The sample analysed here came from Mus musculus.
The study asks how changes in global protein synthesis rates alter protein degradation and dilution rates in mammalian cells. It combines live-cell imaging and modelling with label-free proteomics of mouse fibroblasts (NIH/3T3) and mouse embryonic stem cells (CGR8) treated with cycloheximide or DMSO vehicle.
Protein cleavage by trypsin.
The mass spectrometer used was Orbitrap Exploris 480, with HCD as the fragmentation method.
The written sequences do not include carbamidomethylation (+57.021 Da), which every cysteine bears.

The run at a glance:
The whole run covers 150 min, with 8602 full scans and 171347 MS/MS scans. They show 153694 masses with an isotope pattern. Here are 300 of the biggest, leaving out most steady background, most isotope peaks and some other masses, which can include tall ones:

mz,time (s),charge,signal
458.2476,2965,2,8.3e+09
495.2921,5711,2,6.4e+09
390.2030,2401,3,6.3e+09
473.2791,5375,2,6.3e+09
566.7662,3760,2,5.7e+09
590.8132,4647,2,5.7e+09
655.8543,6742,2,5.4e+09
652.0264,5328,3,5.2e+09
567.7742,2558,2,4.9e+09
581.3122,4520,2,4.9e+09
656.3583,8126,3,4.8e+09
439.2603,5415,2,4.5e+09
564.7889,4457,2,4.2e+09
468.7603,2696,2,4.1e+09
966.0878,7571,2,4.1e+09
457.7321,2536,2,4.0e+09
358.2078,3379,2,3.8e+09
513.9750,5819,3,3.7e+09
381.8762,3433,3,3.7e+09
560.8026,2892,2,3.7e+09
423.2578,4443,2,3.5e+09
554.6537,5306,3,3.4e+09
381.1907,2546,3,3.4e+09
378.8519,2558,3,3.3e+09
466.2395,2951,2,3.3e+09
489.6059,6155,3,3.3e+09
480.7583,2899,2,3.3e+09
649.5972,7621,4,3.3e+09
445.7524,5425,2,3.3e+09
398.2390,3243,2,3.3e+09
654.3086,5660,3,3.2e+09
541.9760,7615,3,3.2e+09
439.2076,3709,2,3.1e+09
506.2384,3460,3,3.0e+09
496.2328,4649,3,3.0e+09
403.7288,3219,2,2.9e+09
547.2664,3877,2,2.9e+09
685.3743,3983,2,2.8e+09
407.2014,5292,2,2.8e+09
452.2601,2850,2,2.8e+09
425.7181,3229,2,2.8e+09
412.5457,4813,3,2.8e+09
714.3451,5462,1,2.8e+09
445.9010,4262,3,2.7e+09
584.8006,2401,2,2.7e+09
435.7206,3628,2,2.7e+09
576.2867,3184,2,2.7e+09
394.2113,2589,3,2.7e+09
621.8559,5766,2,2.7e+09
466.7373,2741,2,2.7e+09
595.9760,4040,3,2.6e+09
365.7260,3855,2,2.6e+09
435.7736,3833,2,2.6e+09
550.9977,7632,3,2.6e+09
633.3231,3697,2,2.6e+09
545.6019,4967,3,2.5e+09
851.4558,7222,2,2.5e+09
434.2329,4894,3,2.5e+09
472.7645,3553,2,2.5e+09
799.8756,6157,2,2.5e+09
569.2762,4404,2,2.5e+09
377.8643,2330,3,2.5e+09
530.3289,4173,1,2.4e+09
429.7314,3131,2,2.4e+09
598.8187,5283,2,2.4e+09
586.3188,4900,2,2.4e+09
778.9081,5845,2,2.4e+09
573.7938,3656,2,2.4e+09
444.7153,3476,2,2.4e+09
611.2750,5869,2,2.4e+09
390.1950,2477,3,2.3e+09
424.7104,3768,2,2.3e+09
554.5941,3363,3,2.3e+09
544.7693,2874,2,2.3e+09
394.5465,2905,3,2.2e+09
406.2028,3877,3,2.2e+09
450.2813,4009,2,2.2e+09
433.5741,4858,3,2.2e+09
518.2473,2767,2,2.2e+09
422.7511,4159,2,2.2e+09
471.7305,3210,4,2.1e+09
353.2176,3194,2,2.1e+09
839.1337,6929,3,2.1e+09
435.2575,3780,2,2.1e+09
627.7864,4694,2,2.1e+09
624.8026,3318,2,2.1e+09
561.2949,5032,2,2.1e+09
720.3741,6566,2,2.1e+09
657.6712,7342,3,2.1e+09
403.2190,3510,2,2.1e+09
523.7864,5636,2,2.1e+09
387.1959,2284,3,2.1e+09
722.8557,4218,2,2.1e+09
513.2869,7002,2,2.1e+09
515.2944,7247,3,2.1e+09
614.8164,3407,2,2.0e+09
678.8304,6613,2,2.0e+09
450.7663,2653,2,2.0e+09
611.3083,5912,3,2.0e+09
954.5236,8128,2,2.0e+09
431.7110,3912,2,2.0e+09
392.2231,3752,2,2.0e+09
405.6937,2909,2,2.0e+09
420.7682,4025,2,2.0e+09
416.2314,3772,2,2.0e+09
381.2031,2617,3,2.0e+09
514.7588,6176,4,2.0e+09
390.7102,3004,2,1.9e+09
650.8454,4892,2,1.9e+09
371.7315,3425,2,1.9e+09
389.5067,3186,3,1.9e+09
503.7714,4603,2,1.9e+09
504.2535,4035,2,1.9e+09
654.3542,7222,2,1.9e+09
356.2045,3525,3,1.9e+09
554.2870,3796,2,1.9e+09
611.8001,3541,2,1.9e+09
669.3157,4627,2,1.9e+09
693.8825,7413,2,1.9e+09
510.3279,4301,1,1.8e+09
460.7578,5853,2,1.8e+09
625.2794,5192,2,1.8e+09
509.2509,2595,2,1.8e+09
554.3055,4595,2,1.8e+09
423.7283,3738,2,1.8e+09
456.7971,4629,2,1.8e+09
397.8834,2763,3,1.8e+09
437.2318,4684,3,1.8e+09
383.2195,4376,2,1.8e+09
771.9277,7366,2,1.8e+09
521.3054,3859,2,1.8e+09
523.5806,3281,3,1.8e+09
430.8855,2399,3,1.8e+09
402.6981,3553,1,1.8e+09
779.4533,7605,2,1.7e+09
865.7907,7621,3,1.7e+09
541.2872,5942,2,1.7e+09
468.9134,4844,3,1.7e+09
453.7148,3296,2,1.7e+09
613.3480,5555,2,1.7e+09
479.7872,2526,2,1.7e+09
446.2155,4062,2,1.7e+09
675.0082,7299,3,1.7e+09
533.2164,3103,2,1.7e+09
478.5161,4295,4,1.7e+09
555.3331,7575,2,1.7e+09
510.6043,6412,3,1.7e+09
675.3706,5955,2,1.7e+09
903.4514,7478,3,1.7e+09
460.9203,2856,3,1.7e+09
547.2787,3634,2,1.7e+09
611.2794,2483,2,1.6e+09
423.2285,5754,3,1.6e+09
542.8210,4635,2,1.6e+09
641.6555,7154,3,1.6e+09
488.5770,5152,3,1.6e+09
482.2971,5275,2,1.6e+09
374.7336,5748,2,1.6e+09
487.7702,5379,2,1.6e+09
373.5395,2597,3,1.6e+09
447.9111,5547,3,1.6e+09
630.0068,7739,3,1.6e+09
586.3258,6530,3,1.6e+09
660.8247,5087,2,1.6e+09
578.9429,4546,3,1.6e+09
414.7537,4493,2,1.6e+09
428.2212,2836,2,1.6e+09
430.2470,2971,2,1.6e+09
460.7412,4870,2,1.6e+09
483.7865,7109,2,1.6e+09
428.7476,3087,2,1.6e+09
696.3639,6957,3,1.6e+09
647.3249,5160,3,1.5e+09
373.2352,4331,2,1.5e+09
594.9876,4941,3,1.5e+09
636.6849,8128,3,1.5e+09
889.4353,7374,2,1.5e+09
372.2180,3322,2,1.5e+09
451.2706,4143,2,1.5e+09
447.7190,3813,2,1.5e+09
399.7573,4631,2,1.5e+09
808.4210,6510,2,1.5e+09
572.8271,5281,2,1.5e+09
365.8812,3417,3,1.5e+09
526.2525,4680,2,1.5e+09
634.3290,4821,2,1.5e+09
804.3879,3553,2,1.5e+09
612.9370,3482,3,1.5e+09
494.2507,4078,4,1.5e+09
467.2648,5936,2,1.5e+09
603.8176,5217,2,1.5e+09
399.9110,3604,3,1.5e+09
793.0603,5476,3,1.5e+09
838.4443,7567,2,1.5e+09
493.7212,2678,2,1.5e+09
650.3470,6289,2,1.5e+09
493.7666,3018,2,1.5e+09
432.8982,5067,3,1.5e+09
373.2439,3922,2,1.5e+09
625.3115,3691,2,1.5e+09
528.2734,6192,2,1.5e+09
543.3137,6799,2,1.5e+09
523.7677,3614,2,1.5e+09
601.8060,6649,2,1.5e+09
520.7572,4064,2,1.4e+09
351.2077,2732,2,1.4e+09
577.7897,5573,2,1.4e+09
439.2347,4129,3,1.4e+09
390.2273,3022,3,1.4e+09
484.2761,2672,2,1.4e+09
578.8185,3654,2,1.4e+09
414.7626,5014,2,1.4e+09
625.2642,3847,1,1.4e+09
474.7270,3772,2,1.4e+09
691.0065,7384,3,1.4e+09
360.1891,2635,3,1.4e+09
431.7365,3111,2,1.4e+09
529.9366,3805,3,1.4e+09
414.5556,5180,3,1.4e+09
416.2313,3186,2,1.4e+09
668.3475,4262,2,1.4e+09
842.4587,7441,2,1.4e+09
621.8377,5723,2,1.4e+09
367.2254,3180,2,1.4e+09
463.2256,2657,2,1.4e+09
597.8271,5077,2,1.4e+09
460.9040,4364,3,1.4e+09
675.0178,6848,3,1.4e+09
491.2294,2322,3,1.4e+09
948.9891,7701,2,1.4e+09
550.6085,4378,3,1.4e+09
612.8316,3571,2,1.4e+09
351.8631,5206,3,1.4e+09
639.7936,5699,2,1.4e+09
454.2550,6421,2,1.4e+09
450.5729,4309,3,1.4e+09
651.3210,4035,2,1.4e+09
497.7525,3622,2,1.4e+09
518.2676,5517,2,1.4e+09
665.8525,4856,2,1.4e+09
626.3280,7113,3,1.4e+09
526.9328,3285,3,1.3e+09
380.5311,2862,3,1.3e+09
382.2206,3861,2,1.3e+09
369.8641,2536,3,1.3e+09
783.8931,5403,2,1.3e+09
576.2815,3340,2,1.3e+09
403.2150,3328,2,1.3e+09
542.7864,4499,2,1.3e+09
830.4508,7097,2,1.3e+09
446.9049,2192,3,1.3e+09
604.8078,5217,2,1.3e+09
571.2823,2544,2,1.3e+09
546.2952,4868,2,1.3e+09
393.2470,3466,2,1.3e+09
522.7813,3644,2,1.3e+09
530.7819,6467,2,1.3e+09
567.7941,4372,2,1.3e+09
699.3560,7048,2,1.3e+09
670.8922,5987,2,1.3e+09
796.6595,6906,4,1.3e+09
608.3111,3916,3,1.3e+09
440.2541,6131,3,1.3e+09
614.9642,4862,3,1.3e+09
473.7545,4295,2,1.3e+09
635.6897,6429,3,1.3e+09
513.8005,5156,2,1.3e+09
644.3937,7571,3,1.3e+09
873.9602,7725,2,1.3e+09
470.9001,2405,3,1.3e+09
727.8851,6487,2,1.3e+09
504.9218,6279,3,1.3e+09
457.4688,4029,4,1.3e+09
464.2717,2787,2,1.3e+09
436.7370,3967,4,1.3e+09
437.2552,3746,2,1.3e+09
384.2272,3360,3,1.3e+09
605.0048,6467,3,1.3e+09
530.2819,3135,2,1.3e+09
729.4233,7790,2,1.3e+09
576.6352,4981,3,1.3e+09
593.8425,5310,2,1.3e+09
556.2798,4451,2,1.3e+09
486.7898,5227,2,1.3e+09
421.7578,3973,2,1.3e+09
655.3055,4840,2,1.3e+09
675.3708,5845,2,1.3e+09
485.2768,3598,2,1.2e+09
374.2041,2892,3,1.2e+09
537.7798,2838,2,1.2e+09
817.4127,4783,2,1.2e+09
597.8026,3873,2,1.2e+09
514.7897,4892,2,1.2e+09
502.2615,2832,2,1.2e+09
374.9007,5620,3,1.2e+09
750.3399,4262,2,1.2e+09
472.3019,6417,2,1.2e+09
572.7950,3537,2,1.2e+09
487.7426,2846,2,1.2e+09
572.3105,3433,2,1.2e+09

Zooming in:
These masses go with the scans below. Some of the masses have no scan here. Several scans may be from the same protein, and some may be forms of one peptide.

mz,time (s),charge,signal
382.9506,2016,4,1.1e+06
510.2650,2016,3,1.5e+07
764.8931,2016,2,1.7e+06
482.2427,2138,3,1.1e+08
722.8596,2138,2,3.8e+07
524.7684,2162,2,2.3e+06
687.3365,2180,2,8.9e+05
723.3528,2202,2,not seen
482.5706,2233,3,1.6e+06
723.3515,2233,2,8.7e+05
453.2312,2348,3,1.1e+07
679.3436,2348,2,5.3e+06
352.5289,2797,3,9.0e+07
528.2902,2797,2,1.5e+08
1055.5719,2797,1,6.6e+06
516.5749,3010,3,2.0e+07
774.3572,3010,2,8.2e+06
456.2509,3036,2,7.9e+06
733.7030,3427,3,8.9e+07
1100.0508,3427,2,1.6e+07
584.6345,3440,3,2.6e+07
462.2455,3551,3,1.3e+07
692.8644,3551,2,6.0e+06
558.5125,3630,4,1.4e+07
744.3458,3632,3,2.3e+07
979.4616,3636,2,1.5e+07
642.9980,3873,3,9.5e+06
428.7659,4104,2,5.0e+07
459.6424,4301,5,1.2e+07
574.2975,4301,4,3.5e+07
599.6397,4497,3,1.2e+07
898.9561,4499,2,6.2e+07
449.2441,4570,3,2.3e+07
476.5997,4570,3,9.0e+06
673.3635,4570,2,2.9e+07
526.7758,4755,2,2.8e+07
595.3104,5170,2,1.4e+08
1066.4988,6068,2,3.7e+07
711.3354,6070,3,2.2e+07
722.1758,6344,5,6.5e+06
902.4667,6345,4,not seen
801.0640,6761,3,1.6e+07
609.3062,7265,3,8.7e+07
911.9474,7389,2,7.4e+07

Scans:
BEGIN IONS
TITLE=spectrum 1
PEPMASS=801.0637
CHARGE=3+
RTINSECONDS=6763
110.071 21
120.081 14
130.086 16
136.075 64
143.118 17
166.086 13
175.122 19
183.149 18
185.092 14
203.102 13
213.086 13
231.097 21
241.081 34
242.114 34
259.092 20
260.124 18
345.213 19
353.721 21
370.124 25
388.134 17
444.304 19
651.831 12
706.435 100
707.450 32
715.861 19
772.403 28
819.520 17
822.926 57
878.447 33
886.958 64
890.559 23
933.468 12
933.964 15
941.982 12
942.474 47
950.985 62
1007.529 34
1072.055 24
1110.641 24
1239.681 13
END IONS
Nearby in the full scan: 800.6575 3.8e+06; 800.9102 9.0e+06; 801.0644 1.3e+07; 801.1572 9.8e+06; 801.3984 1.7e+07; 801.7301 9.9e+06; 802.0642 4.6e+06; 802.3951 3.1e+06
Leading candidate: EEELQQTLQQEQNMLDRLR
Conf.: 99%
Labelled peaks: a2+ (231.097); b2-H2O+ (241.081); b2+ (259.092); b3-H2O+ (370.124); b3+ (388.134); y3+ (444.304); y10++ (651.831); y11++ (715.861); y12++ (772.403); y13++ (822.926); y14-NH3++ (878.447); y14++ (886.958); y15-H2O++ (941.982); y15-NH3++ (942.474); y15++ (950.985); y16++ (1007.529); y17++ (1072.055)
Apparently also in the isolation window: TTGIVM(ox)DSGDGVTHTVPIYEGYALPHAILR [z=4] - b2+ (203.102); b3+ (260.124); y6+ (706.435); y7+ (819.520); y8+ (890.559); y10+ (1110.641); y11+ (1239.681)

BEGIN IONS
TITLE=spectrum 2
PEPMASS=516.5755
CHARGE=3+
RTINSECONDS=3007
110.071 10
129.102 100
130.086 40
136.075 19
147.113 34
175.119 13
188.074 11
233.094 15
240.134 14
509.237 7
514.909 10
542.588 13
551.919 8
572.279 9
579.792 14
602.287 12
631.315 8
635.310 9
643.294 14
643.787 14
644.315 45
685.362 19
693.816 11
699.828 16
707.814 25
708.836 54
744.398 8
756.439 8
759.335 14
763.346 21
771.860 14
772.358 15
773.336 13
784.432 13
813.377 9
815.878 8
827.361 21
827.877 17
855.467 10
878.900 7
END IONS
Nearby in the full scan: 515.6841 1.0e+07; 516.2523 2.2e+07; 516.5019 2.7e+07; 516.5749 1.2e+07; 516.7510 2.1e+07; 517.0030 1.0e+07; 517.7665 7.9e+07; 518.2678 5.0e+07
Leading candidate: MEEEERLAEQQR
Conf.: 99%
Labelled peaks: y1+ (175.119); a2+ (233.094); y9++ (579.792); y5+ (631.315); y10-H2O++ (635.310); y10++ (644.315); y11-H2O++ (699.828); y11++ (708.836); y6+ (744.398)

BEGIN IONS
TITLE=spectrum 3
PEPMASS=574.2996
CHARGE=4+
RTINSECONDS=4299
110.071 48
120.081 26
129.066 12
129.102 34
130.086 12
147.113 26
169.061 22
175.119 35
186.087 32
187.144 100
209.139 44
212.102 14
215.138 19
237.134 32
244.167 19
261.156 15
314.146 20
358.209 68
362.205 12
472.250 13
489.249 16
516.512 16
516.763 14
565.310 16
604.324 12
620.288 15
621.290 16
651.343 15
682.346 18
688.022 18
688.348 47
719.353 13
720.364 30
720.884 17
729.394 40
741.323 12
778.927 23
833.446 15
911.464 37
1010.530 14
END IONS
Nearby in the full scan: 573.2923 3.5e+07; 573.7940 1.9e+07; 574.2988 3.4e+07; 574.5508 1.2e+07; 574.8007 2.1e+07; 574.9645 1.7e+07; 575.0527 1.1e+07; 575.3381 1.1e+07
Leading candidate: TLQEEHVTVAQLREEAERR
Conf.: 90%
Labelled peaks: imm(H) (110.071); y1+ (175.119); a2+ (187.144); b2+ (215.138); y14+++ (565.310); y12-NH3++ (720.884); y12++ (729.394); y13++ (778.927)
Apparently also in the isolation window: GQQLVMMPNK [z=2] - y1+ (147.113); b2+ (186.087); y2+ (261.156); b3+ (314.146); y3+ (358.209); y4+ (489.249); y5+ (620.288); y6+ (719.353)

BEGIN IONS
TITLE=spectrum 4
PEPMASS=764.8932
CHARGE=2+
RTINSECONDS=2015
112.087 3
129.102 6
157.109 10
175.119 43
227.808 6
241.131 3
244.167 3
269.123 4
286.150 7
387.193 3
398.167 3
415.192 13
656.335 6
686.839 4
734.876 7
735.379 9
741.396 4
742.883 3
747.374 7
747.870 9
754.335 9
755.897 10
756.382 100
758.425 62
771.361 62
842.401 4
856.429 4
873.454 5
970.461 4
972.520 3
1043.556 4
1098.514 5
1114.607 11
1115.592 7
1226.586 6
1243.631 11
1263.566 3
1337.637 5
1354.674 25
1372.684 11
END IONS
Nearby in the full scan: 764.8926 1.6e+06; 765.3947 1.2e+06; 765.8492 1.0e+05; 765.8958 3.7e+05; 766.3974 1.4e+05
Leading candidate: REEAAVDAQQQKR
Conf.: 99%
Labelled peaks: imm(R-NH3) (112.087); y1-H2O+ (157.109); y1+ (175.119); b2-NH3+ (269.123); b2+ (286.150); a3+ (387.193); b3-NH3+ (398.167); b3+ (415.192); b6+ (656.335); y12++ (686.839); y6-NH3+ (741.396); b7-NH3+ (754.335); precursor-H2O++ (755.897); precursor-NH3++ (756.382); y6+ (758.425); b7+ (771.361); b8+ (842.401); y7-NH3+ (856.429); y7+ (873.454); b9+ (970.461); y8+ (972.520); y9+ (1043.556); b10+ (1098.514); y10+ (1114.607); b11+ (1226.586); y11+ (1243.631); b12-NH3+ (1337.637); b12+ (1354.674); y12+ (1372.684)

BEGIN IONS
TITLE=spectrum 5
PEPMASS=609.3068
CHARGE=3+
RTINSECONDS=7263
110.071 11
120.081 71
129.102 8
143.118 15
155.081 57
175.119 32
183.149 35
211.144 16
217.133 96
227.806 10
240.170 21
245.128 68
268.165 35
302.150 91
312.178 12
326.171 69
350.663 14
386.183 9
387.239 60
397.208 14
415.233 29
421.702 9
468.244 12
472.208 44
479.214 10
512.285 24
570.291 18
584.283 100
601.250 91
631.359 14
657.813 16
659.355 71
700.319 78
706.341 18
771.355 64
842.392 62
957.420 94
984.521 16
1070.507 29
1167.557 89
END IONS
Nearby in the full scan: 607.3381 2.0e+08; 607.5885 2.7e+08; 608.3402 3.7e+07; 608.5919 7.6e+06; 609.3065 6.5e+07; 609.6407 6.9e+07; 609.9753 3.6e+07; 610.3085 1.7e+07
Leading candidate: not identified

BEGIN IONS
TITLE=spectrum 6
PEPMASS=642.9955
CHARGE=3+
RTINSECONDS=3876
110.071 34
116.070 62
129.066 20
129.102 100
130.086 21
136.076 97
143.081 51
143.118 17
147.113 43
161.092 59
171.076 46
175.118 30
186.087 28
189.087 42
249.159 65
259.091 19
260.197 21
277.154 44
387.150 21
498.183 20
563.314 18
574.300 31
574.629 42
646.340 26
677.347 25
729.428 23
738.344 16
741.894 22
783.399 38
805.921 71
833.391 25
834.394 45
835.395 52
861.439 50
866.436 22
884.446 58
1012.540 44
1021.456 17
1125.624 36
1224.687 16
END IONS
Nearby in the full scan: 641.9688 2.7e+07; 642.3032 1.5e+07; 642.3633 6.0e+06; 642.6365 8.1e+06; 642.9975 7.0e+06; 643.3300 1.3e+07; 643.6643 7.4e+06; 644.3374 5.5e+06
Leading candidate: STQGAEEVLKTHEEQLK
Conf.: 99%
Labelled peaks: imm(H) (110.071); internal-GA (129.066); y1-H2O+ (129.102); y1-NH3+ (130.086); y1+ (147.113); a2+ (161.092); b2-H2O+ (171.076); internal-QG (186.087); b2+ (189.087); internal-EE (259.091); y2+ (260.197); internal-EEQ (387.150); y9++ (563.314); y5+ (646.340); y12++ (741.894); y6+ (783.399); y14++ (805.921); b15++ (834.394); y15-NH3++ (861.439); y7-H2O+ (866.436); y7+ (884.446); y8+ (1012.540); y9+ (1125.624); y10+ (1224.687)

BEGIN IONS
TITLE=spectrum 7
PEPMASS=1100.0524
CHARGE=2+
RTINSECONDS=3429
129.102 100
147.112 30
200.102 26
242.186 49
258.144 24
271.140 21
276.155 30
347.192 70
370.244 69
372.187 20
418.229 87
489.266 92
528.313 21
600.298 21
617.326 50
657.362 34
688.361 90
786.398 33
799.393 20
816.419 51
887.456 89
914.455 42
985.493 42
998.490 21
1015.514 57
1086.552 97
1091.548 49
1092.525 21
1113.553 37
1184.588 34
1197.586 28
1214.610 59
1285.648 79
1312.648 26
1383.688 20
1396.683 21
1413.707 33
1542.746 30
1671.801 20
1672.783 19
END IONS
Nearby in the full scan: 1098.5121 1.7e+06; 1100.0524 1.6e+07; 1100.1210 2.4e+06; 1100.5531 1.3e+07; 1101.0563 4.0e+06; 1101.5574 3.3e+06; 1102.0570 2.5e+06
Leading candidate: LKQSAEEQAQAQAQAQAAAEK
Conf.: 99%
Labelled peaks: y1-H2O+ (129.102); y1+ (147.112); internal-QA (200.102); b2+ (242.186); y2-H2O+ (258.144); internal-AQA (271.140); y2+ (276.155); y3+ (347.192); b3+ (370.244); y4+ (418.229); y5+ (489.266); b5+ (528.313); y6-NH3+ (600.298); y6+ (617.326); b6+ (657.362); y7+ (688.361); b7+ (786.398); y8-NH3+ (799.393); y8+ (816.419); y9+ (887.456); b8+ (914.455); b9+ (985.493); y10-NH3+ (998.490); y10+ (1015.514); y11+ (1086.552); precursor-NH3++ (1091.548); b10+ (1113.553); b11+ (1184.588); y12-NH3+ (1197.586); y12+ (1214.610); y13+ (1285.648); b12+ (1312.648); b13+ (1383.688); y14-NH3+ (1396.683); y14+ (1413.707); y15+ (1542.746); y16+ (1671.801)

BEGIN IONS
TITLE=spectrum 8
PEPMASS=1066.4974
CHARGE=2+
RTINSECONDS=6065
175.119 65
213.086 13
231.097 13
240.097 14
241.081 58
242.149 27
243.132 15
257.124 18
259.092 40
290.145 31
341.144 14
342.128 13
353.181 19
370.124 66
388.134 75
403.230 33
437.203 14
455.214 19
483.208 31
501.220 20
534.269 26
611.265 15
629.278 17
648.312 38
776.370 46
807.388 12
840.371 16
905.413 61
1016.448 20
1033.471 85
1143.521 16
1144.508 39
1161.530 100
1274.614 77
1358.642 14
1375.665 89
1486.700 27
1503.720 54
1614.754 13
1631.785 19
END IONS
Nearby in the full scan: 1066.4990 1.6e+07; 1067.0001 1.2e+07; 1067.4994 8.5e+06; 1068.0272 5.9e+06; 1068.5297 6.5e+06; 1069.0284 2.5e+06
Relative to scan 1, the neutral mass is about 269.19 Da lighter. The peaks in common include that scan's b2+ and b3+. Shifted by that mass: scan 1's y3+ to 175.119 (y1+ here).
Leading candidate: EEELQQTLQQEQNMLDR
Conf.: 99%
Labelled peaks: y1+ (175.119); a2+ (231.097); b2-H2O+ (241.081); internal-LQ (242.149); internal-EL (243.132); internal-QQ (257.124); b2+ (259.092); y2+ (290.145); b3-H2O+ (370.124); b3+ (388.134); y3+ (403.230); b4-H2O+ (483.208); b4+ (501.220); y4+ (534.269); b5-H2O+ (611.265); b5+ (629.278); y5+ (648.312); y6+ (776.370); y13-H2O++ (807.388); b7-H2O+ (840.371); y7+ (905.413); y8-NH3+ (1016.448); y8+ (1033.471); y9-H2O+ (1143.521); y9-NH3+ (1144.508); y9+ (1161.530); y10+ (1274.614); y11-NH3+ (1358.642); y11+ (1375.665); y12-NH3+ (1486.700); y12+ (1503.720); y13-NH3+ (1614.754); y13+ (1631.785)

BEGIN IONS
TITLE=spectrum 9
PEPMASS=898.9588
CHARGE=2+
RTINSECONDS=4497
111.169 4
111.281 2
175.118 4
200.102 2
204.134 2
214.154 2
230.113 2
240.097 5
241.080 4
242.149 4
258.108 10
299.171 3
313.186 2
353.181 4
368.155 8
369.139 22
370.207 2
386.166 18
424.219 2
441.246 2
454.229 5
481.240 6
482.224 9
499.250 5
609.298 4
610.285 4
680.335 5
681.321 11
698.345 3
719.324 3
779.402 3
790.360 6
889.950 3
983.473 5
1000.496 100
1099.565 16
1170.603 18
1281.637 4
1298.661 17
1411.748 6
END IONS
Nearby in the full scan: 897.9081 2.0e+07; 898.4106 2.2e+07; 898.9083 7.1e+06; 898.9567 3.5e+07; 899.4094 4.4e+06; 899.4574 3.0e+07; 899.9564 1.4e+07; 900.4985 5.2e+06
Leading candidate: QEQIQAVPIANCQAAR
Conf.: 99%
Labelled peaks: y1+ (175.118); internal-QA (200.102); internal-QI-CO (214.154); a2+ (230.113); b2-H2O+ (240.097); b2-NH3+ (241.080); internal-QI (242.149); b2+ (258.108); internal-QAV (299.171); internal-IQA (313.186); b3-H2O+ (368.155); b3-NH3+ (369.139); internal-QIQ (370.207); b3+ (386.166); internal-QIQA (441.246); b4-H2O+ (481.240); b4-NH3+ (482.224); b4+ (499.250); b5-H2O+ (609.298); b5-NH3+ (610.285); b6-H2O+ (680.335); b6-NH3+ (681.321); b6+ (698.345); y6+ (719.324); b7-H2O+ (779.402); y7+ (790.360); precursor-H2O++ (889.950); y9-NH3+ (983.473); y9+ (1000.496); y10+ (1099.565); y11+ (1170.603); y12-NH3+ (1281.637); y12+ (1298.661); y13+ (1411.748)

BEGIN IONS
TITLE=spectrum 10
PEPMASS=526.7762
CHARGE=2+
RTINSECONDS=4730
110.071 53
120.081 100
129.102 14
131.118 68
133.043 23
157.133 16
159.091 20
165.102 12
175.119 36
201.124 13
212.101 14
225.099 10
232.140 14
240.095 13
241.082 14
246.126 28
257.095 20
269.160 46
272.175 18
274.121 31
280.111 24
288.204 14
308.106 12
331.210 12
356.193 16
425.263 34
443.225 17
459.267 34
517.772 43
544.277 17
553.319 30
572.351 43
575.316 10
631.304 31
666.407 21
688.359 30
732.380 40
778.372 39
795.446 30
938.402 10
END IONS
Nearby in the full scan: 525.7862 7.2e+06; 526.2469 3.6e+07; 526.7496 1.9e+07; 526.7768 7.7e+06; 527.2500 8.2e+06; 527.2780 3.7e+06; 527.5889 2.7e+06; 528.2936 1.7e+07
Leading candidate: QEELQHLR
Conf.: 99%
Labelled peaks: imm(H) (110.071); y1+ (175.119); b2-H2O+ (240.095); b2-NH3+ (241.082); y2+ (288.204); y3+ (425.263); precursor-H2O++ (517.772); y4+ (553.319); y5+ (666.407); y6+ (795.446)

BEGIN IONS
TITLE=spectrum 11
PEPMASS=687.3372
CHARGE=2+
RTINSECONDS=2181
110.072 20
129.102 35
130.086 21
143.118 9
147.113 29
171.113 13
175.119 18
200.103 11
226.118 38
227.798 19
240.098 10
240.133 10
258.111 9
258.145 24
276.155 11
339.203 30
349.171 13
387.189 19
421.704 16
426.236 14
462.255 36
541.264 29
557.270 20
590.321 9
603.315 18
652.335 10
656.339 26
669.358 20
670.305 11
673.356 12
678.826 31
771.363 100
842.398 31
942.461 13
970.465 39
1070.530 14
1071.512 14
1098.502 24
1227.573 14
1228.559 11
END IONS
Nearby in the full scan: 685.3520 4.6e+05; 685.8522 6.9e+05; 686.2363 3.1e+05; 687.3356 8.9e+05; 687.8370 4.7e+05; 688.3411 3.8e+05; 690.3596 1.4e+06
Compared with scan 4, the neutral mass is about 155.11 Da lighter. Recurring here: scan 4's b6+, b7+, b8+, b9+ and b10+. Moved by the same mass: that scan's y6+ to 603.315 (y5+ here).
Leading candidate: REEAAVDAQQQ(deam)K
Conf.: 99%
Labelled peaks: y1-H2O+ (129.102); y1-NH3+ (130.086); internal-AV-CO (143.118); y1+ (147.113); internal-AV (171.113); internal-AQ (200.103); y2-H2O+ (258.145); y2+ (276.155); y3-NH3+ (387.189); b8++ (421.704); b5+ (557.270); y5+ (603.315); b6+ (656.339); precursor-NH3++ (678.826); b7+ (771.363); b8+ (842.398); y9-NH3+ (942.461); b9+ (970.465); y10-H2O+ (1070.530); y10-NH3+ (1071.512); b10+ (1098.502); b11+ (1227.573)

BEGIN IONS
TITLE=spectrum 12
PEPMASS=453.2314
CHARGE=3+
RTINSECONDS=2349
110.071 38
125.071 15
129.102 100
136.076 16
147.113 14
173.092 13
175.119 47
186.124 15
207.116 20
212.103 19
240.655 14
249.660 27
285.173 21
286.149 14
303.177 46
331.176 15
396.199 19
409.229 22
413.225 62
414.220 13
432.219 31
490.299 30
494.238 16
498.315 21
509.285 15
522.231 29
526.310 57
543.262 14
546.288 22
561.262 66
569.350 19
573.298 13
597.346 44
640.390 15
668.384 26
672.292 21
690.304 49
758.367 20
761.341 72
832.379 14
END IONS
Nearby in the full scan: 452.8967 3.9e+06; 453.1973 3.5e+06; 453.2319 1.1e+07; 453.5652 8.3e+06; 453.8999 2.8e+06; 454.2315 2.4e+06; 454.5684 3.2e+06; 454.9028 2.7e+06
Leading candidate: QRQLAAEEEQR
Conf.: 99%
Labelled peaks: y1+ (175.119); b3++ (207.116); y2-NH3+ (286.149); y2+ (303.177); b3-NH3+ (396.199); b3+ (413.225); y3+ (432.219); a4+ (498.315); b4-NH3+ (509.285); b4+ (526.310); y4+ (561.262); a5+ (569.350); b5+ (597.346); a6+ (640.390); b6+ (668.384); y5-H2O+ (672.292); y5+ (690.304); y6+ (761.341); y7+ (832.379)

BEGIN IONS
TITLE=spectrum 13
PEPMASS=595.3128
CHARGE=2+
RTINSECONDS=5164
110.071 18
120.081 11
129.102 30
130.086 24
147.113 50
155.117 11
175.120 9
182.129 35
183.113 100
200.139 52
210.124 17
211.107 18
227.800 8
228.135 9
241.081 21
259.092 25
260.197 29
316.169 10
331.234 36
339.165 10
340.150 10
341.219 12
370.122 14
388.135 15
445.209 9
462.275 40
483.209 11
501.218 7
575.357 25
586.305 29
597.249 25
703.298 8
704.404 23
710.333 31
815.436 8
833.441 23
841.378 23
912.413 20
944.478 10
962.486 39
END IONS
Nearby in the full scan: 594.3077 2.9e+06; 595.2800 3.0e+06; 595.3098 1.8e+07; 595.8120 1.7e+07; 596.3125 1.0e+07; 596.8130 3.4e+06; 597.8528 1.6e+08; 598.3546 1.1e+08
Leading candidate: QVEEEIMALK
Conf.: 90%
Labelled peaks: y1-H2O+ (129.102); y1-NH3+ (130.086); y1+ (147.113); a2+ (200.139); b2-H2O+ (210.124); b2-NH3+ (211.107); b2+ (228.135); internal-EE-H2O (241.081); internal-EE (259.092); y2+ (260.197); internal-IMA (316.169); y3+ (331.234); b3-H2O+ (339.165); b3-NH3+ (340.150); internal-EEE-H2O (370.122); internal-EEE (388.135); internal-EIMA (445.209); y4+ (462.275); internal-EEEI (501.218); y5+ (575.357); precursor-H2O++ (586.305); b5-H2O+ (597.249); y6+ (704.404); b6-H2O+ (710.333); y7-H2O+ (815.436); y7+ (833.441); b7-H2O+ (841.378); b8-H2O+ (912.413); y8-H2O+ (944.478); y8+ (962.486)

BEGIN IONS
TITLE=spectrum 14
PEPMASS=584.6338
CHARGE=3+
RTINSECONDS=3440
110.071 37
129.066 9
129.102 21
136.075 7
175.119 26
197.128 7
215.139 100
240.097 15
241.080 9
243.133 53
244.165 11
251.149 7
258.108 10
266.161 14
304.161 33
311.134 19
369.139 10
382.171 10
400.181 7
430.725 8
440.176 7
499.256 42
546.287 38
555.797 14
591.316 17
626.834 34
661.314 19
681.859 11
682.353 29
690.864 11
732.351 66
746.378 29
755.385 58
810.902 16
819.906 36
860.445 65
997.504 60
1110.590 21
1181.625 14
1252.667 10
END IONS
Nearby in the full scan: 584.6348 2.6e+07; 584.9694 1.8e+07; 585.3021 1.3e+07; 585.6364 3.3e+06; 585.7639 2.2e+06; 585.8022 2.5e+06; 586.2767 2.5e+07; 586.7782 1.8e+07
Leading candidate: LEEQAALHKADIEER
Conf.: 99%
Labelled peaks: imm(H) (110.071); y1+ (175.119); a2+ (215.139); internal-EQ-H2O (240.097); b2+ (243.133); internal-LH (251.149); internal-EQ (258.108); internal-HK (266.161); y2+ (304.161); internal-EQAA (400.181); y7++ (430.725); y8++ (499.256); y4+ (546.287); y9++ (555.797); y10++ (591.316); y11++ (626.834); y5+ (661.314); y12-H2O++ (681.859); y12-NH3++ (682.353); y12++ (690.864); y6+ (732.351); y13-H2O++ (746.378); b7+ (755.385); y14-H2O++ (810.902); y14++ (819.906); y7+ (860.445); y8+ (997.504); y9+ (1110.590); y10+ (1181.625); y11+ (1252.667)

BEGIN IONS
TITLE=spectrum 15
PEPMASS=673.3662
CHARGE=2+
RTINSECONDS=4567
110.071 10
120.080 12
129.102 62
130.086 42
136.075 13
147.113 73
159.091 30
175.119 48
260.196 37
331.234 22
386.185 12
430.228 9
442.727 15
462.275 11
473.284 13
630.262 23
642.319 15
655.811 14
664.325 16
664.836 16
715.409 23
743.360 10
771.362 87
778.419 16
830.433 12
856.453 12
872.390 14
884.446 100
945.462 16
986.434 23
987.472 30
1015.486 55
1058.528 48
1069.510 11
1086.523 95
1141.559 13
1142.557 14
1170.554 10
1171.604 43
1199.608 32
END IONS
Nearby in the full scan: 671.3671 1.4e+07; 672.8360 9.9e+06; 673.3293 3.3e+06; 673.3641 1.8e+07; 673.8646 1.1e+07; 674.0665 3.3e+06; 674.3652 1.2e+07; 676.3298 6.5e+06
Against scan 13, the neutral mass is about 156.11 Da heavier. Recurring here: that scan's y1+, y2+, y3+ and y4+.
Leading candidate: RQVEEEIMALK
Conf.: 90%
Labelled peaks: y1-H2O+ (129.102); y1-NH3+ (130.086); y1+ (147.113); y2+ (260.196); y3+ (331.234); b6++ (386.185); b7++ (442.727); y4+ (462.275); b5+ (642.319); b6+ (771.362); a7+ (856.453); b7+ (884.446); y8-NH3+ (945.462); b8+ (1015.486); a9+ (1058.528); b9+ (1086.523); y10-H2O+ (1171.604); b10+ (1199.608)
Apparently also in the isolation window: WGRDDIENIAR [z=2] - y1+ (175.119); y4+ (473.284); b5+ (630.262); y6+ (715.409); y7+ (830.433); b7+ (872.390); b8+ (986.434); b10+ (1170.554)

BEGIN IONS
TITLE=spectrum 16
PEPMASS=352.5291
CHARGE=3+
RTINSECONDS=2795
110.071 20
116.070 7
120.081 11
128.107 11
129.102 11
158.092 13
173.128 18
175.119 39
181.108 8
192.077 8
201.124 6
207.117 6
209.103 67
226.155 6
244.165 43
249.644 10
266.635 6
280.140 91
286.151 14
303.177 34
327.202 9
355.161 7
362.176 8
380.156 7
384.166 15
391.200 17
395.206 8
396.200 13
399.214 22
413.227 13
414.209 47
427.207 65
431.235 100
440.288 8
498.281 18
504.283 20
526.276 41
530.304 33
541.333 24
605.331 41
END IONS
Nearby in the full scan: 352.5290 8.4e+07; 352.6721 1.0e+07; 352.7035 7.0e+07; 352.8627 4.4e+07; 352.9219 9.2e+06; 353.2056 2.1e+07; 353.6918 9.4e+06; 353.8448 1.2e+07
Leading candidate: AHAFVVQQR
Conf.: 99%
Labelled peaks: imm(H) (110.071); imm(F) (120.081); y1-NH3+ (158.092); y1+ (175.119); a2+ (181.108); b2+ (209.103); b3+ (280.140); y2-NH3+ (286.151); y2+ (303.177); internal-VVQ (327.202); a4+ (399.214); y3-H2O+ (413.227); y3-NH3+ (414.209); b4+ (427.207); y3+ (431.235); a5+ (498.281); b5+ (526.276); y4+ (530.304)

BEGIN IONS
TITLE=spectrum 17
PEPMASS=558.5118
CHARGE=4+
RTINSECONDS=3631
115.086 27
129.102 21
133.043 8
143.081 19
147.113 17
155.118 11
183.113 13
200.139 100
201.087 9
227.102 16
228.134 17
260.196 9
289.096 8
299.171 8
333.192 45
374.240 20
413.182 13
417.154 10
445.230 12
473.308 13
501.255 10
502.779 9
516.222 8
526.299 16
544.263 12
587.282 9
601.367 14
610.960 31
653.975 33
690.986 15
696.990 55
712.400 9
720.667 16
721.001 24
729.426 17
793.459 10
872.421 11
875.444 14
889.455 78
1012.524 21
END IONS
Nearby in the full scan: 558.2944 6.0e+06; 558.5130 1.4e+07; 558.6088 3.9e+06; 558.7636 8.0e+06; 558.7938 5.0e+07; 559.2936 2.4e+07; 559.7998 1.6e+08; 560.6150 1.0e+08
Leading candidate: AAEEAEEAREQAEREAAQSR
Conf.: 90%
Labelled peaks: a2+ (115.086); b2+ (143.081); y13+++ (501.255); y14+++ (544.263); y15+++ (587.282); y16+++ (610.960); y17+++ (653.975); y18+++ (696.990); y19+++ (720.667); y19+++ 13C (721.001)
Apparently also in the isolation window: NICQQVNIK [z=2] - y1+ (147.113); b2+ (228.134); y2+ (260.196); y3+ (374.240); y4+ (473.308); b4+ (516.222); y5+ (601.367); y6+ (729.426); y7+ (889.455)

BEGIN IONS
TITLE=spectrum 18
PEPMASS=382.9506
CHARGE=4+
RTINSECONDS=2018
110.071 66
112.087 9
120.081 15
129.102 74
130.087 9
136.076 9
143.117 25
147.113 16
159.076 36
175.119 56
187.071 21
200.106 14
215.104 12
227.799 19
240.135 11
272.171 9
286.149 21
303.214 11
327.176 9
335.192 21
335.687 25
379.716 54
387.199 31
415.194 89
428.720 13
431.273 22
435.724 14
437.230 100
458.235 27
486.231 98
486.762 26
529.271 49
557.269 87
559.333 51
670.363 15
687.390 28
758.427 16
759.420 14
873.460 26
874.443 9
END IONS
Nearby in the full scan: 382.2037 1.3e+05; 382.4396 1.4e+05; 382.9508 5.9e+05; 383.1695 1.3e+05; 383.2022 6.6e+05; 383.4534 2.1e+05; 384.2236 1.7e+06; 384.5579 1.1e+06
The same neutral mass as scan 4, in a different charge state and at about the same time. Recurring here: scan 4's b2+, b3+, y1+, y6+ and y7+.
Leading candidate: REEAAVDAQQQKR
Conf.: 99%
Labelled peaks: imm(R-NH3) (112.087); internal-DA-CO (159.076); y1+ (175.119); internal-DA (187.071); internal-VD (215.104); b2+ (286.149); y2+ (303.214); y5-NH3++ (335.687); y6++ (379.716); a3+ (387.199); b3+ (415.194); y7-NH3++ (428.720); y3+ (431.273); y7++ (437.230); y12+++ (458.235); b4+ (486.231); y8++ (486.762); a5+ (529.271); b5+ (557.269); y4+ (559.333); y5-NH3+ (670.363); y5+ (687.390); y6+ (758.427); y7+ (873.460)

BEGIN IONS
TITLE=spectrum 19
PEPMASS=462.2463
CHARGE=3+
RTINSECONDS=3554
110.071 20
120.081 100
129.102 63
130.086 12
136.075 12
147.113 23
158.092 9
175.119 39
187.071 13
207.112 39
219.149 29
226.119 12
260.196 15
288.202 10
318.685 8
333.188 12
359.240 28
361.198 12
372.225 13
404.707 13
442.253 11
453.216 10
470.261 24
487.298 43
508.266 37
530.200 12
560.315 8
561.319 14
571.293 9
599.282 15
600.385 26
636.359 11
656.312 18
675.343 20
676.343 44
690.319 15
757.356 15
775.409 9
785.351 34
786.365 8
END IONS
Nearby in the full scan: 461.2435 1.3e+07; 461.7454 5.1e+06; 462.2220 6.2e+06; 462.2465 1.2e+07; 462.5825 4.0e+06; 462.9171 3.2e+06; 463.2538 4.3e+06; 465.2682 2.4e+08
Leading candidate: QRGGAEGELQALR
Conf.: 99%
Labelled peaks: y1-NH3+ (158.092); y1+ (175.119); y2+ (288.202); y3+ (359.240); b5-NH3+ (453.216); y4+ (487.298); a6+ (571.293); b6+ (599.282); y5+ (600.385); b7+ (656.312); a8+ (757.356); b8+ (785.351)

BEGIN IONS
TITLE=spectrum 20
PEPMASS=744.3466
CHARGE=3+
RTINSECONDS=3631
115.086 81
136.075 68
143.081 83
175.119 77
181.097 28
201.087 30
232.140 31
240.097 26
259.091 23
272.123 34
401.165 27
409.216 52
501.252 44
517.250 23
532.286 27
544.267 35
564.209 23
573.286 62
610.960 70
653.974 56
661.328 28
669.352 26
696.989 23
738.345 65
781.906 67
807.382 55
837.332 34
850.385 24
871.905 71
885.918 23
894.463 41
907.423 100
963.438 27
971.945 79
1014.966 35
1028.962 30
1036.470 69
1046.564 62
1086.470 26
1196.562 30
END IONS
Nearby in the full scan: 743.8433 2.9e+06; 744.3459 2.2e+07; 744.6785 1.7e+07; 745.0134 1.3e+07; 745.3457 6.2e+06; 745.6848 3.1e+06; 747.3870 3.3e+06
The same neutral mass as scan 17, in a different charge state and at about the same time. Shared peaks include that scan's b2+, y17+++ and y18+++.
Leading candidate: AAEEAEEAREQAEREAAQSR
Conf.: 90%
Labelled peaks: a2+ (115.086); b2+ (143.081); y1+ (175.119); internal-AE (201.087); internal-EE (259.091); b3+ (272.123); b4+ (401.165); y7++ (409.216); y5+ (532.286); y10++ (573.286); y17+++ (653.974); y6+ (661.328); y18+++ (696.989); precursor-H2O+++ (738.345); y14-NH3++ (807.382); b15++ (850.385); y15-NH3++ (871.905); y16-NH3++ (907.423); y17-NH3++ (971.945); b19++ (1028.962); y18-NH3++ (1036.470); b10+ (1086.470)

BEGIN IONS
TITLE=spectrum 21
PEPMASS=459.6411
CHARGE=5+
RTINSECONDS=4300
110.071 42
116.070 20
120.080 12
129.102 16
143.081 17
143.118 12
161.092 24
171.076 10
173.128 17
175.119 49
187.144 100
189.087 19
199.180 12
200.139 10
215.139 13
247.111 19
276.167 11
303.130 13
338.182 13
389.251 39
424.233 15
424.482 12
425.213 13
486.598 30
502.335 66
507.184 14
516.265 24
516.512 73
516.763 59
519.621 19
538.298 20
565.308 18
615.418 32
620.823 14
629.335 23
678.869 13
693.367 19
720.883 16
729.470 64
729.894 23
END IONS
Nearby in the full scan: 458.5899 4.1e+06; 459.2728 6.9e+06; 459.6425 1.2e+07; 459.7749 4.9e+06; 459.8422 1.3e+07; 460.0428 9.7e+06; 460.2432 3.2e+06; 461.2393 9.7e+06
The same neutral mass as scan 3, at another charge and at about the same time. Recurring here: scan 3's b2+, y1+ and y14+++.
Leading candidate: TLQEEHVTVAQLREEAERR
Conf.: 90%
Labelled peaks: imm(H) (110.071); y1+ (175.119); a2+ (187.144); b2+ (215.139); internal-HVT (338.182); y12+++ (486.598); y13+++ (519.621); y14+++ (565.308); y10-NH3++ (620.823); y10++ (629.335); y11++ (678.869); y12-NH3++ (720.883)

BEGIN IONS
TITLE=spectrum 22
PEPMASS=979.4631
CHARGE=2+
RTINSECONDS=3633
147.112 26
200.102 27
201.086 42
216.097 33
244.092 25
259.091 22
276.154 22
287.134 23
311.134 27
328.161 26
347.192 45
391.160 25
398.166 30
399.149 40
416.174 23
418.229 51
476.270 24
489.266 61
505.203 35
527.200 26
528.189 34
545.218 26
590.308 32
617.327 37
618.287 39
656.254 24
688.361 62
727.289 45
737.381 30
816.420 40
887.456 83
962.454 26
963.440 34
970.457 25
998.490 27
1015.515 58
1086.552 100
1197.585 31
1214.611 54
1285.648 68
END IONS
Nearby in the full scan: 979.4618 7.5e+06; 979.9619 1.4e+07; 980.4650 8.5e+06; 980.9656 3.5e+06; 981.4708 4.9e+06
Against scan 7, the neutral mass is about 241.18 Da lighter. Recurring here: scan 7's y6+, y7+, y8+, y9+, y10+, y11+, y12+ and y13+. Moved by the same mass: that scan's b5+ to 287.134 (b3+ here), b6+ to 416.174 (b4+ here), b7+ to 545.218 (b5+ here).
Leading candidate: QSAEEQAQAQAQAQAAAEK
Conf.: 99%
Labelled peaks: y1+ (147.112); internal-QA (200.102); internal-AE (201.086); b2+ (216.097); internal-EE (259.091); y2+ (276.154); b3+ (287.134); internal-QAQ (328.161); y3+ (347.192); b4-H2O+ (398.166); b4-NH3+ (399.149); b4+ (416.174); y4+ (418.229); y5+ (489.266); b5-NH3+ (528.189); b5+ (545.218); y6+ (617.327); b6-NH3+ (656.254); y7+ (688.361); b7-NH3+ (727.289); y8+ (816.420); y9+ (887.456); precursor-H2O++ (970.457); y10-NH3+ (998.490); y10+ (1015.515); y11+ (1086.552); y12-NH3+ (1197.585); y12+ (1214.611); y13+ (1285.648)

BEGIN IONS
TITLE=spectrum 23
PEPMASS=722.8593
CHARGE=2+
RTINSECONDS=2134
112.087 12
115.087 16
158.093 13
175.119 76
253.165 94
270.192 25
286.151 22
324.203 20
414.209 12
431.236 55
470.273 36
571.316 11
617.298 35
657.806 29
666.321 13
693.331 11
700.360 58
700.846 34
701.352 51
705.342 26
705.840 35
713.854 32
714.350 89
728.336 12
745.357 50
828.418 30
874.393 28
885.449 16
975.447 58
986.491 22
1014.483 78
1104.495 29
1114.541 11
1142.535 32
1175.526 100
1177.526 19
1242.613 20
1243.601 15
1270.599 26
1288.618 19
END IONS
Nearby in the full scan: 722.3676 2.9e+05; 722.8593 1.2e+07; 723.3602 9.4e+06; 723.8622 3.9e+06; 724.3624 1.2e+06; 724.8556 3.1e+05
Leading candidate: LRAETEQGEQQR
Conf.: 99%
Labelled peaks: imm(R-NH3) (112.087); y1-NH3+ (158.093); y1+ (175.119); b2-NH3+ (253.165); b2+ (270.192); y2-NH3+ (286.151); b3-NH3+ (324.203); y3-NH3+ (414.209); y3+ (431.236); b4+ (470.273); b5+ (571.316); y5+ (617.298); y11-NH3++ (657.806); y11++ (666.321); b6+ (700.360); precursor-H2O++ (713.854); precursor-NH3++ (714.350); y6-NH3+ (728.336); y6+ (745.357); b7+ (828.418); y7+ (874.393); b8+ (885.449); y8+ (975.447); a9+ (986.491); b9+ (1014.483); y9+ (1104.495); a10+ (1114.541); b10+ (1142.535); y10+ (1175.526); a11+ (1242.613); b11+ (1270.599)

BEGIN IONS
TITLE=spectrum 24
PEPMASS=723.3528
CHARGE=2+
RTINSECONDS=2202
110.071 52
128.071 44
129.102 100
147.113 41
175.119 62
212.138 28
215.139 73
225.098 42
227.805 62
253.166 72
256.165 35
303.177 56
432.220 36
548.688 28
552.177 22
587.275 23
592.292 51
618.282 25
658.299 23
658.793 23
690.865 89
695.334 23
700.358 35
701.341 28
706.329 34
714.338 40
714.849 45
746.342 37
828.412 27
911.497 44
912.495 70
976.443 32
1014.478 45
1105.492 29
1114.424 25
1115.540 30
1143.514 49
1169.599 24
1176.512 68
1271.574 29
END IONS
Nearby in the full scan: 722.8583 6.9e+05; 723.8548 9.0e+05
Compared with scan 23, this peptide measures about 0.99 Da heavier. Shared peaks include scan 23's b6+, b7+, b9+ and y1+. Moved by the same mass: that scan's b10+ to 1143.514, b11+ to 1271.574, y3+ to 432.220, y5+ to 618.282, y6+ to 746.342.
Leading candidate: LRAETEQGEQ(deam)QR
Conf.: 95%
Labelled peaks: y1+ (175.119); b2-NH3+ (253.166); y2+ (303.177); y3+ (432.220); y5+ (618.282); y11-NH3++ (658.299); b6+ (700.358); precursor-H2O++ (714.338); precursor-NH3++ (714.849); y6+ (746.342); b7+ (828.412); y8+ (976.443); b9+ (1014.478); y9+ (1105.492); b10+ (1143.514); y10+ (1176.512); b11+ (1271.574)

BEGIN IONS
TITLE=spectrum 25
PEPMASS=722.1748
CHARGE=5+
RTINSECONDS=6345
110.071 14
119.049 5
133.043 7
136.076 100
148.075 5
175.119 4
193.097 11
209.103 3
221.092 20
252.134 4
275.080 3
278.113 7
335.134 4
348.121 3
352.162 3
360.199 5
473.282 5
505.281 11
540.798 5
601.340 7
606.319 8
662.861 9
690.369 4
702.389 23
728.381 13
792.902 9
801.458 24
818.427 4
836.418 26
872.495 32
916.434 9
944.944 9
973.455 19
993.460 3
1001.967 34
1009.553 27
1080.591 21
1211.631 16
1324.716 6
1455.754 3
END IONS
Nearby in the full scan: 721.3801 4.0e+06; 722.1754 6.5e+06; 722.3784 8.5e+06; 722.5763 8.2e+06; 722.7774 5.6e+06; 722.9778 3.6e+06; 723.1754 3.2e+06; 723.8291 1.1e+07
Leading candidate: STQGAEEVLKTHEEQLKEAQAVPATLQELEATK
Conf.: 60%
Labelled peaks: imm(H) (110.071); y6+ (690.369); y7+ (818.427)

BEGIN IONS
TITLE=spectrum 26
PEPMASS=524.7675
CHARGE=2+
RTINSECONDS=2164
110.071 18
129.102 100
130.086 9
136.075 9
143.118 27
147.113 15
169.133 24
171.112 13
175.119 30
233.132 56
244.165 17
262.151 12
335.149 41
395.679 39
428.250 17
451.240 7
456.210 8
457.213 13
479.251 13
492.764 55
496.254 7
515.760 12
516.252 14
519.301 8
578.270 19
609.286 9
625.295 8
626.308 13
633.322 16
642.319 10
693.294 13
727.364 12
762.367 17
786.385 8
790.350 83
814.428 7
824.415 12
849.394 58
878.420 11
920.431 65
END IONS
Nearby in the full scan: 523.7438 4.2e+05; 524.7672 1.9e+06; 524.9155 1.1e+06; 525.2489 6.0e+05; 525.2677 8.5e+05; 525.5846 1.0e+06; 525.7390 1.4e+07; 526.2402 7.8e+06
Leading candidate: KASESELER
Conf.: 99%
Labelled peaks: y1+ (175.119); precursor-H2O++ (515.760); precursor-NH3++ (516.252); y5+ (633.322); b7-H2O+ (727.364); y6+ (762.367); y7+ (849.394); y8+ (920.431)

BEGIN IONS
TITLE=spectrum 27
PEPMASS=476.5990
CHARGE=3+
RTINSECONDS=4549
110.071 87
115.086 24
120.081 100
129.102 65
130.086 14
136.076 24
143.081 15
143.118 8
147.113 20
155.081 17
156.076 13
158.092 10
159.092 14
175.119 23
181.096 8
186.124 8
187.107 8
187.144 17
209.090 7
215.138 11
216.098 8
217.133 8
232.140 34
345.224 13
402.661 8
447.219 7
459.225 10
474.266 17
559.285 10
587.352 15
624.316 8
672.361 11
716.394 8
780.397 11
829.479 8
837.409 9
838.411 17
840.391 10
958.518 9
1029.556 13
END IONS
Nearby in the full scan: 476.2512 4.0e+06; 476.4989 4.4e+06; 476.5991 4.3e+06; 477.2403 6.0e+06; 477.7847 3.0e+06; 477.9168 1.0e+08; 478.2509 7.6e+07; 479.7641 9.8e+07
Leading candidate: AAAGKAELELELGR
Conf.: 99%
Labelled peaks: a2+ (115.086); b2+ (143.081); y1-NH3+ (158.092); y1+ (175.119); a3+ (186.124); y2+ (232.140); y3+ (345.224); y4+ (474.266); y5+ (587.352); y6+ (716.394); y7+ (829.479); y8+ (958.518); y9+ (1029.556)

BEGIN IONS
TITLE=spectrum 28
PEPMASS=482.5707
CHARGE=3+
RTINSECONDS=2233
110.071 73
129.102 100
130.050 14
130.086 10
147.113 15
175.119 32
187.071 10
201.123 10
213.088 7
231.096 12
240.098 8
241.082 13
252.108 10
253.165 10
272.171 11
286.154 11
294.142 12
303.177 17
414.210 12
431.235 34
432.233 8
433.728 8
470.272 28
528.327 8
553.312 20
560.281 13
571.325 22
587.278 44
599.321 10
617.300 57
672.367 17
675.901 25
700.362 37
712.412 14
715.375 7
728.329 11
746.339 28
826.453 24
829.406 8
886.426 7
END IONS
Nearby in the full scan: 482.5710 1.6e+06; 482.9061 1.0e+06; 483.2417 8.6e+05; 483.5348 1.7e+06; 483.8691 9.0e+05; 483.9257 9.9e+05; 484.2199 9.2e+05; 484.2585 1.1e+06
The same neutral mass as scan 24, in a different charge state. A modification may sit on another residue here, which would move the fragments between the two sites. The peaks in common include that scan's b6+, y1+, y2+ and y6+.
Leading candidate: LRAETEQ(deam)GEQQR
Conf.: 99%
Labelled peaks: y1+ (175.119); internal-Q(deam)G (187.071); internal-ET-H2O (213.088); internal-ET (231.096); b2-NH3+ (253.165); y2-NH3+ (286.154); y2+ (303.177); y3-NH3+ (414.210); y3+ (431.235); b4+ (470.272); b5-H2O+ (553.312); y4+ (560.281); b5+ (571.325); y5+ (617.300); a6+ (672.367); b6+ (700.362); y6-H2O+ (728.329); y6+ (746.339); b7+ (829.406); b8+ (886.426)

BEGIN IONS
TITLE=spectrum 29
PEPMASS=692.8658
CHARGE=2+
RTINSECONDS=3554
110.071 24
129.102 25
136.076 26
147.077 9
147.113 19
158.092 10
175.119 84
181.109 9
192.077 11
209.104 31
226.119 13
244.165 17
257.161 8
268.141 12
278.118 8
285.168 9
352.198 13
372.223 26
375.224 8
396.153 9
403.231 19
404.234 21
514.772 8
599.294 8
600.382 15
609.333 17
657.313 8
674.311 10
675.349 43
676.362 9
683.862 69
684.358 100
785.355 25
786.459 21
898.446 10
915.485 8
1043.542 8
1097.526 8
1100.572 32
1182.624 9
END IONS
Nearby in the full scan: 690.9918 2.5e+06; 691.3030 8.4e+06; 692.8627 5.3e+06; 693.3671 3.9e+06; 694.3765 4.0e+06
Same neutral mass as scan 19, in a different charge state and at about the same time. Shared peaks include scan 19's b6+, b8+, y1+ and y5+.
Leading candidate: QRGGAEGELQALR
Conf.: 99%
Labelled peaks: y1-NH3+ (158.092); y1+ (175.119); b2-NH3+ (268.141); b2+ (285.168); b6+ (599.294); y5+ (600.382); precursor-H2O++ (683.862); precursor-NH3++ (684.358); b8+ (785.355); y7+ (786.459); b9+ (898.446); y8+ (915.485); y10+ (1043.542); b11+ (1097.526); y11+ (1100.572)

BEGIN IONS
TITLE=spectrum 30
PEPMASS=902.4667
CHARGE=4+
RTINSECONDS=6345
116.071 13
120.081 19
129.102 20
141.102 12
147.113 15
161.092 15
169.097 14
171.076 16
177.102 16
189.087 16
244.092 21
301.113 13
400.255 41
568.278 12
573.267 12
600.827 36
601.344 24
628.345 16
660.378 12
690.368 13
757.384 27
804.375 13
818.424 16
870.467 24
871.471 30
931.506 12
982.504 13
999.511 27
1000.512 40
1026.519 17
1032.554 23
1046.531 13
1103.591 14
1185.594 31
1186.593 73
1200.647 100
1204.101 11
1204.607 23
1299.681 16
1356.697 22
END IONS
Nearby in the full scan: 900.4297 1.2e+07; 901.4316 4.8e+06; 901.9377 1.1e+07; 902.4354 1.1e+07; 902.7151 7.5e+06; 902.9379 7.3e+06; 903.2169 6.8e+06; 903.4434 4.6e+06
Leading candidate: STQGAEEVLKTHEEQLKEAQAVPATLQELEATK
Conf.: 90%
Labelled peaks: y2-NH3++ (116.071); y1-H2O+ (129.102); y1+ (147.113); a2+ (161.092); b2-H2O+ (171.076); b2+ (189.087); y11++ (600.827); y6+ (690.368); y7+ (818.424); y8+ (931.506); b10-NH3+ (1026.519); y9+ (1032.554); y10+ (1103.591); y11+ (1200.647); b22++ (1204.101); b22++ 13C (1204.607)
Apparently also in the isolation window: GFNEGLWEIENNPGVK [z=2] - y4+ (400.255); y7+ (757.384); y8+ (870.467); y9+ (999.511); y10+ (1185.594)

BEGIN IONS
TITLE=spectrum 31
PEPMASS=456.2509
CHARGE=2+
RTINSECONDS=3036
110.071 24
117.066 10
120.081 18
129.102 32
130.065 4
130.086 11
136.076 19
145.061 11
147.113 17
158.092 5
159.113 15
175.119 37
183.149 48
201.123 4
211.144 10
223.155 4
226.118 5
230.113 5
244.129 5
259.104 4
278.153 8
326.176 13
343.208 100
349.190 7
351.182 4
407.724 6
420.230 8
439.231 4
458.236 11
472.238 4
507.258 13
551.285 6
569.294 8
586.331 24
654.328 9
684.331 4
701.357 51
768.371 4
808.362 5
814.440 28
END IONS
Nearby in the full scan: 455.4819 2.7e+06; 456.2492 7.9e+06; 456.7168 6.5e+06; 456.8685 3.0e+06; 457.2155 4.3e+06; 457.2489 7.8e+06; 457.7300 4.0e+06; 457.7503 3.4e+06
Leading candidate: PLDKDPAR
Conf.: 99%
Labelled peaks: y1-NH3+ (158.092); y1+ (175.119); a2+ (183.149); b2+ (211.144); internal-DK (244.129); y3+ (343.208); y6++ (351.182); y7++ (407.724); y4+ (458.236); internal-LDKD (472.238); b5-H2O+ (551.285); b5+ (569.294); y5+ (586.331); y6-NH3+ (684.331); y6+ (701.357); y7+ (814.440)

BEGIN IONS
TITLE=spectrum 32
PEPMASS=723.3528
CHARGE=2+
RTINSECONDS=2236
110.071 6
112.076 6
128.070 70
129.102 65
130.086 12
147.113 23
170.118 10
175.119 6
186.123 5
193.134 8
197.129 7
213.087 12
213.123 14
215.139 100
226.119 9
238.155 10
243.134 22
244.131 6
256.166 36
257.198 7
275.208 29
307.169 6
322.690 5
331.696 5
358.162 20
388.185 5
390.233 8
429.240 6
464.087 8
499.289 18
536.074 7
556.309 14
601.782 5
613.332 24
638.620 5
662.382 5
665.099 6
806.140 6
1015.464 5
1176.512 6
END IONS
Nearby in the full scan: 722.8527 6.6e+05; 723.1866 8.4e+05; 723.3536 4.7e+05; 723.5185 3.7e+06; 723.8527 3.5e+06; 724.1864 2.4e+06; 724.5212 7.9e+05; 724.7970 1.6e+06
Leading candidate: LRAETEQ(deam)GEQQR
Conf.: 40%
Labelled peaks: y1+ (175.119); b9+ (1015.464); y10+ (1176.512)

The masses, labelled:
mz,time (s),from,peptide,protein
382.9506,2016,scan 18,REEAAVDAQQQKR,Plec
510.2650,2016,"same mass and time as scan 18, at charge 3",REEAAVDAQQQKR,Plec
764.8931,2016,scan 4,REEAAVDAQQQKR,Plec
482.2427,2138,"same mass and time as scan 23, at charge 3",LRAETEQGEQQR,Plec
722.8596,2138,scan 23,LRAETEQGEQQR,Plec
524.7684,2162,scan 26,KASESELER,Plec
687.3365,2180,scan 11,REEAAVDAQQQ(deam)K,Plec
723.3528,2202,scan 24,LRAETEQGEQ(deam)QR,Plec
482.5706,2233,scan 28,LRAETEQ(deam)GEQQR,Plec
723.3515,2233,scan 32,LRAETEQ(deam)GEQQR (only a guess),"Plec, if the peptide is right"
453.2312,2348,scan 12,QRQLAAEEEQR,Plec
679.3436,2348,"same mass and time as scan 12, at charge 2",QRQLAAEEEQR,Plec
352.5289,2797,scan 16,AHAFVVQQR,Plec
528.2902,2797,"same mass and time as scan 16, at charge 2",AHAFVVQQR,Plec
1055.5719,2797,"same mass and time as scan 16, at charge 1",AHAFVVQQR,Plec
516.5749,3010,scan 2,MEEEERLAEQQR,Plec
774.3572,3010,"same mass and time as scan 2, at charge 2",MEEEERLAEQQR,Plec
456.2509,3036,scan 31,PLDKDPAR,Plec
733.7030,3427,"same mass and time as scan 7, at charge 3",LKQSAEEQAQAQAQAQAAAEK,Plec
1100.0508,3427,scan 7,LKQSAEEQAQAQAQAQAAAEK,Plec
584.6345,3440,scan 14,LEEQAALHKADIEER,Plec
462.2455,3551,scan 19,QRGGAEGELQALR,Plec
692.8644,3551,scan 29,QRGGAEGELQALR,Plec
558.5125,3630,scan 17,AAEEAEEAREQAEREAAQSR,Plec
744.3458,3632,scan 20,AAEEAEEAREQAEREAAQSR,Plec
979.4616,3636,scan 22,QSAEEQAQAQAQAQAAAEK,Plec
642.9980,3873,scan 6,STQGAEEVLKTHEEQLK,Plec
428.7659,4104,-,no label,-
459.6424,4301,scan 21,TLQEEHVTVAQLREEAERR,Plec
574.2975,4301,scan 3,TLQEEHVTVAQLREEAERR,Plec
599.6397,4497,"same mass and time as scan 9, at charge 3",QEQIQAVPIANCQAAR,Plec
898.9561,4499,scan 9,QEQIQAVPIANCQAAR,Plec
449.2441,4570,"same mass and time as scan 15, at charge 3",RQVEEEIMALK,Plec
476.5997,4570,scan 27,AAAGKAELELELGR,Plec
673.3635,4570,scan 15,RQVEEEIMALK,Plec
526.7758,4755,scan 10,QEELQHLR,Plec
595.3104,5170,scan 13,QVEEEIMALK,Plec
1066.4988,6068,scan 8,EEELQQTLQQEQNMLDR,Plec
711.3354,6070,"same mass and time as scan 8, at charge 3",EEELQQTLQQEQNMLDR,Plec
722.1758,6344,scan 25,STQGAEEVLKTHEEQLKEAQAVPATLQELEATK (uncertain),"Plec, if the peptide is right"
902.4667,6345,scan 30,STQGAEEVLKTHEEQLKEAQAVPATLQELEATK,Plec
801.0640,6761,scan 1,EEELQQTLQQEQNMLDRLR,Plec
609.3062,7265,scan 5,no label,-
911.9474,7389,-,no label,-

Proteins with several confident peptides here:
- Scans 1, 2, 3, 4, 6, 7, 8, 9, 10, 11, 12, 13, 14, 15, 16, 17, 18, 19, 20, 21, 22, 23, 24, 26, 27, 28, 29, 30 and 31: 23 peptides of Plectin (Plec, Q9QXS1). These scans cover residues 1155-1162, 1242-1274, 1375-1390, 1489-1500, 1549-1561, 1564-1571, 1612-1624, 1740-1758, 1863-1874, 2025-2039, 2045-2053, 2066-2076, 2082-2095, 2117-2127, 2198-2225, 2234-2253 and 2262-2282 of its 4691 residues. Scans 25 and 32 may belong here too.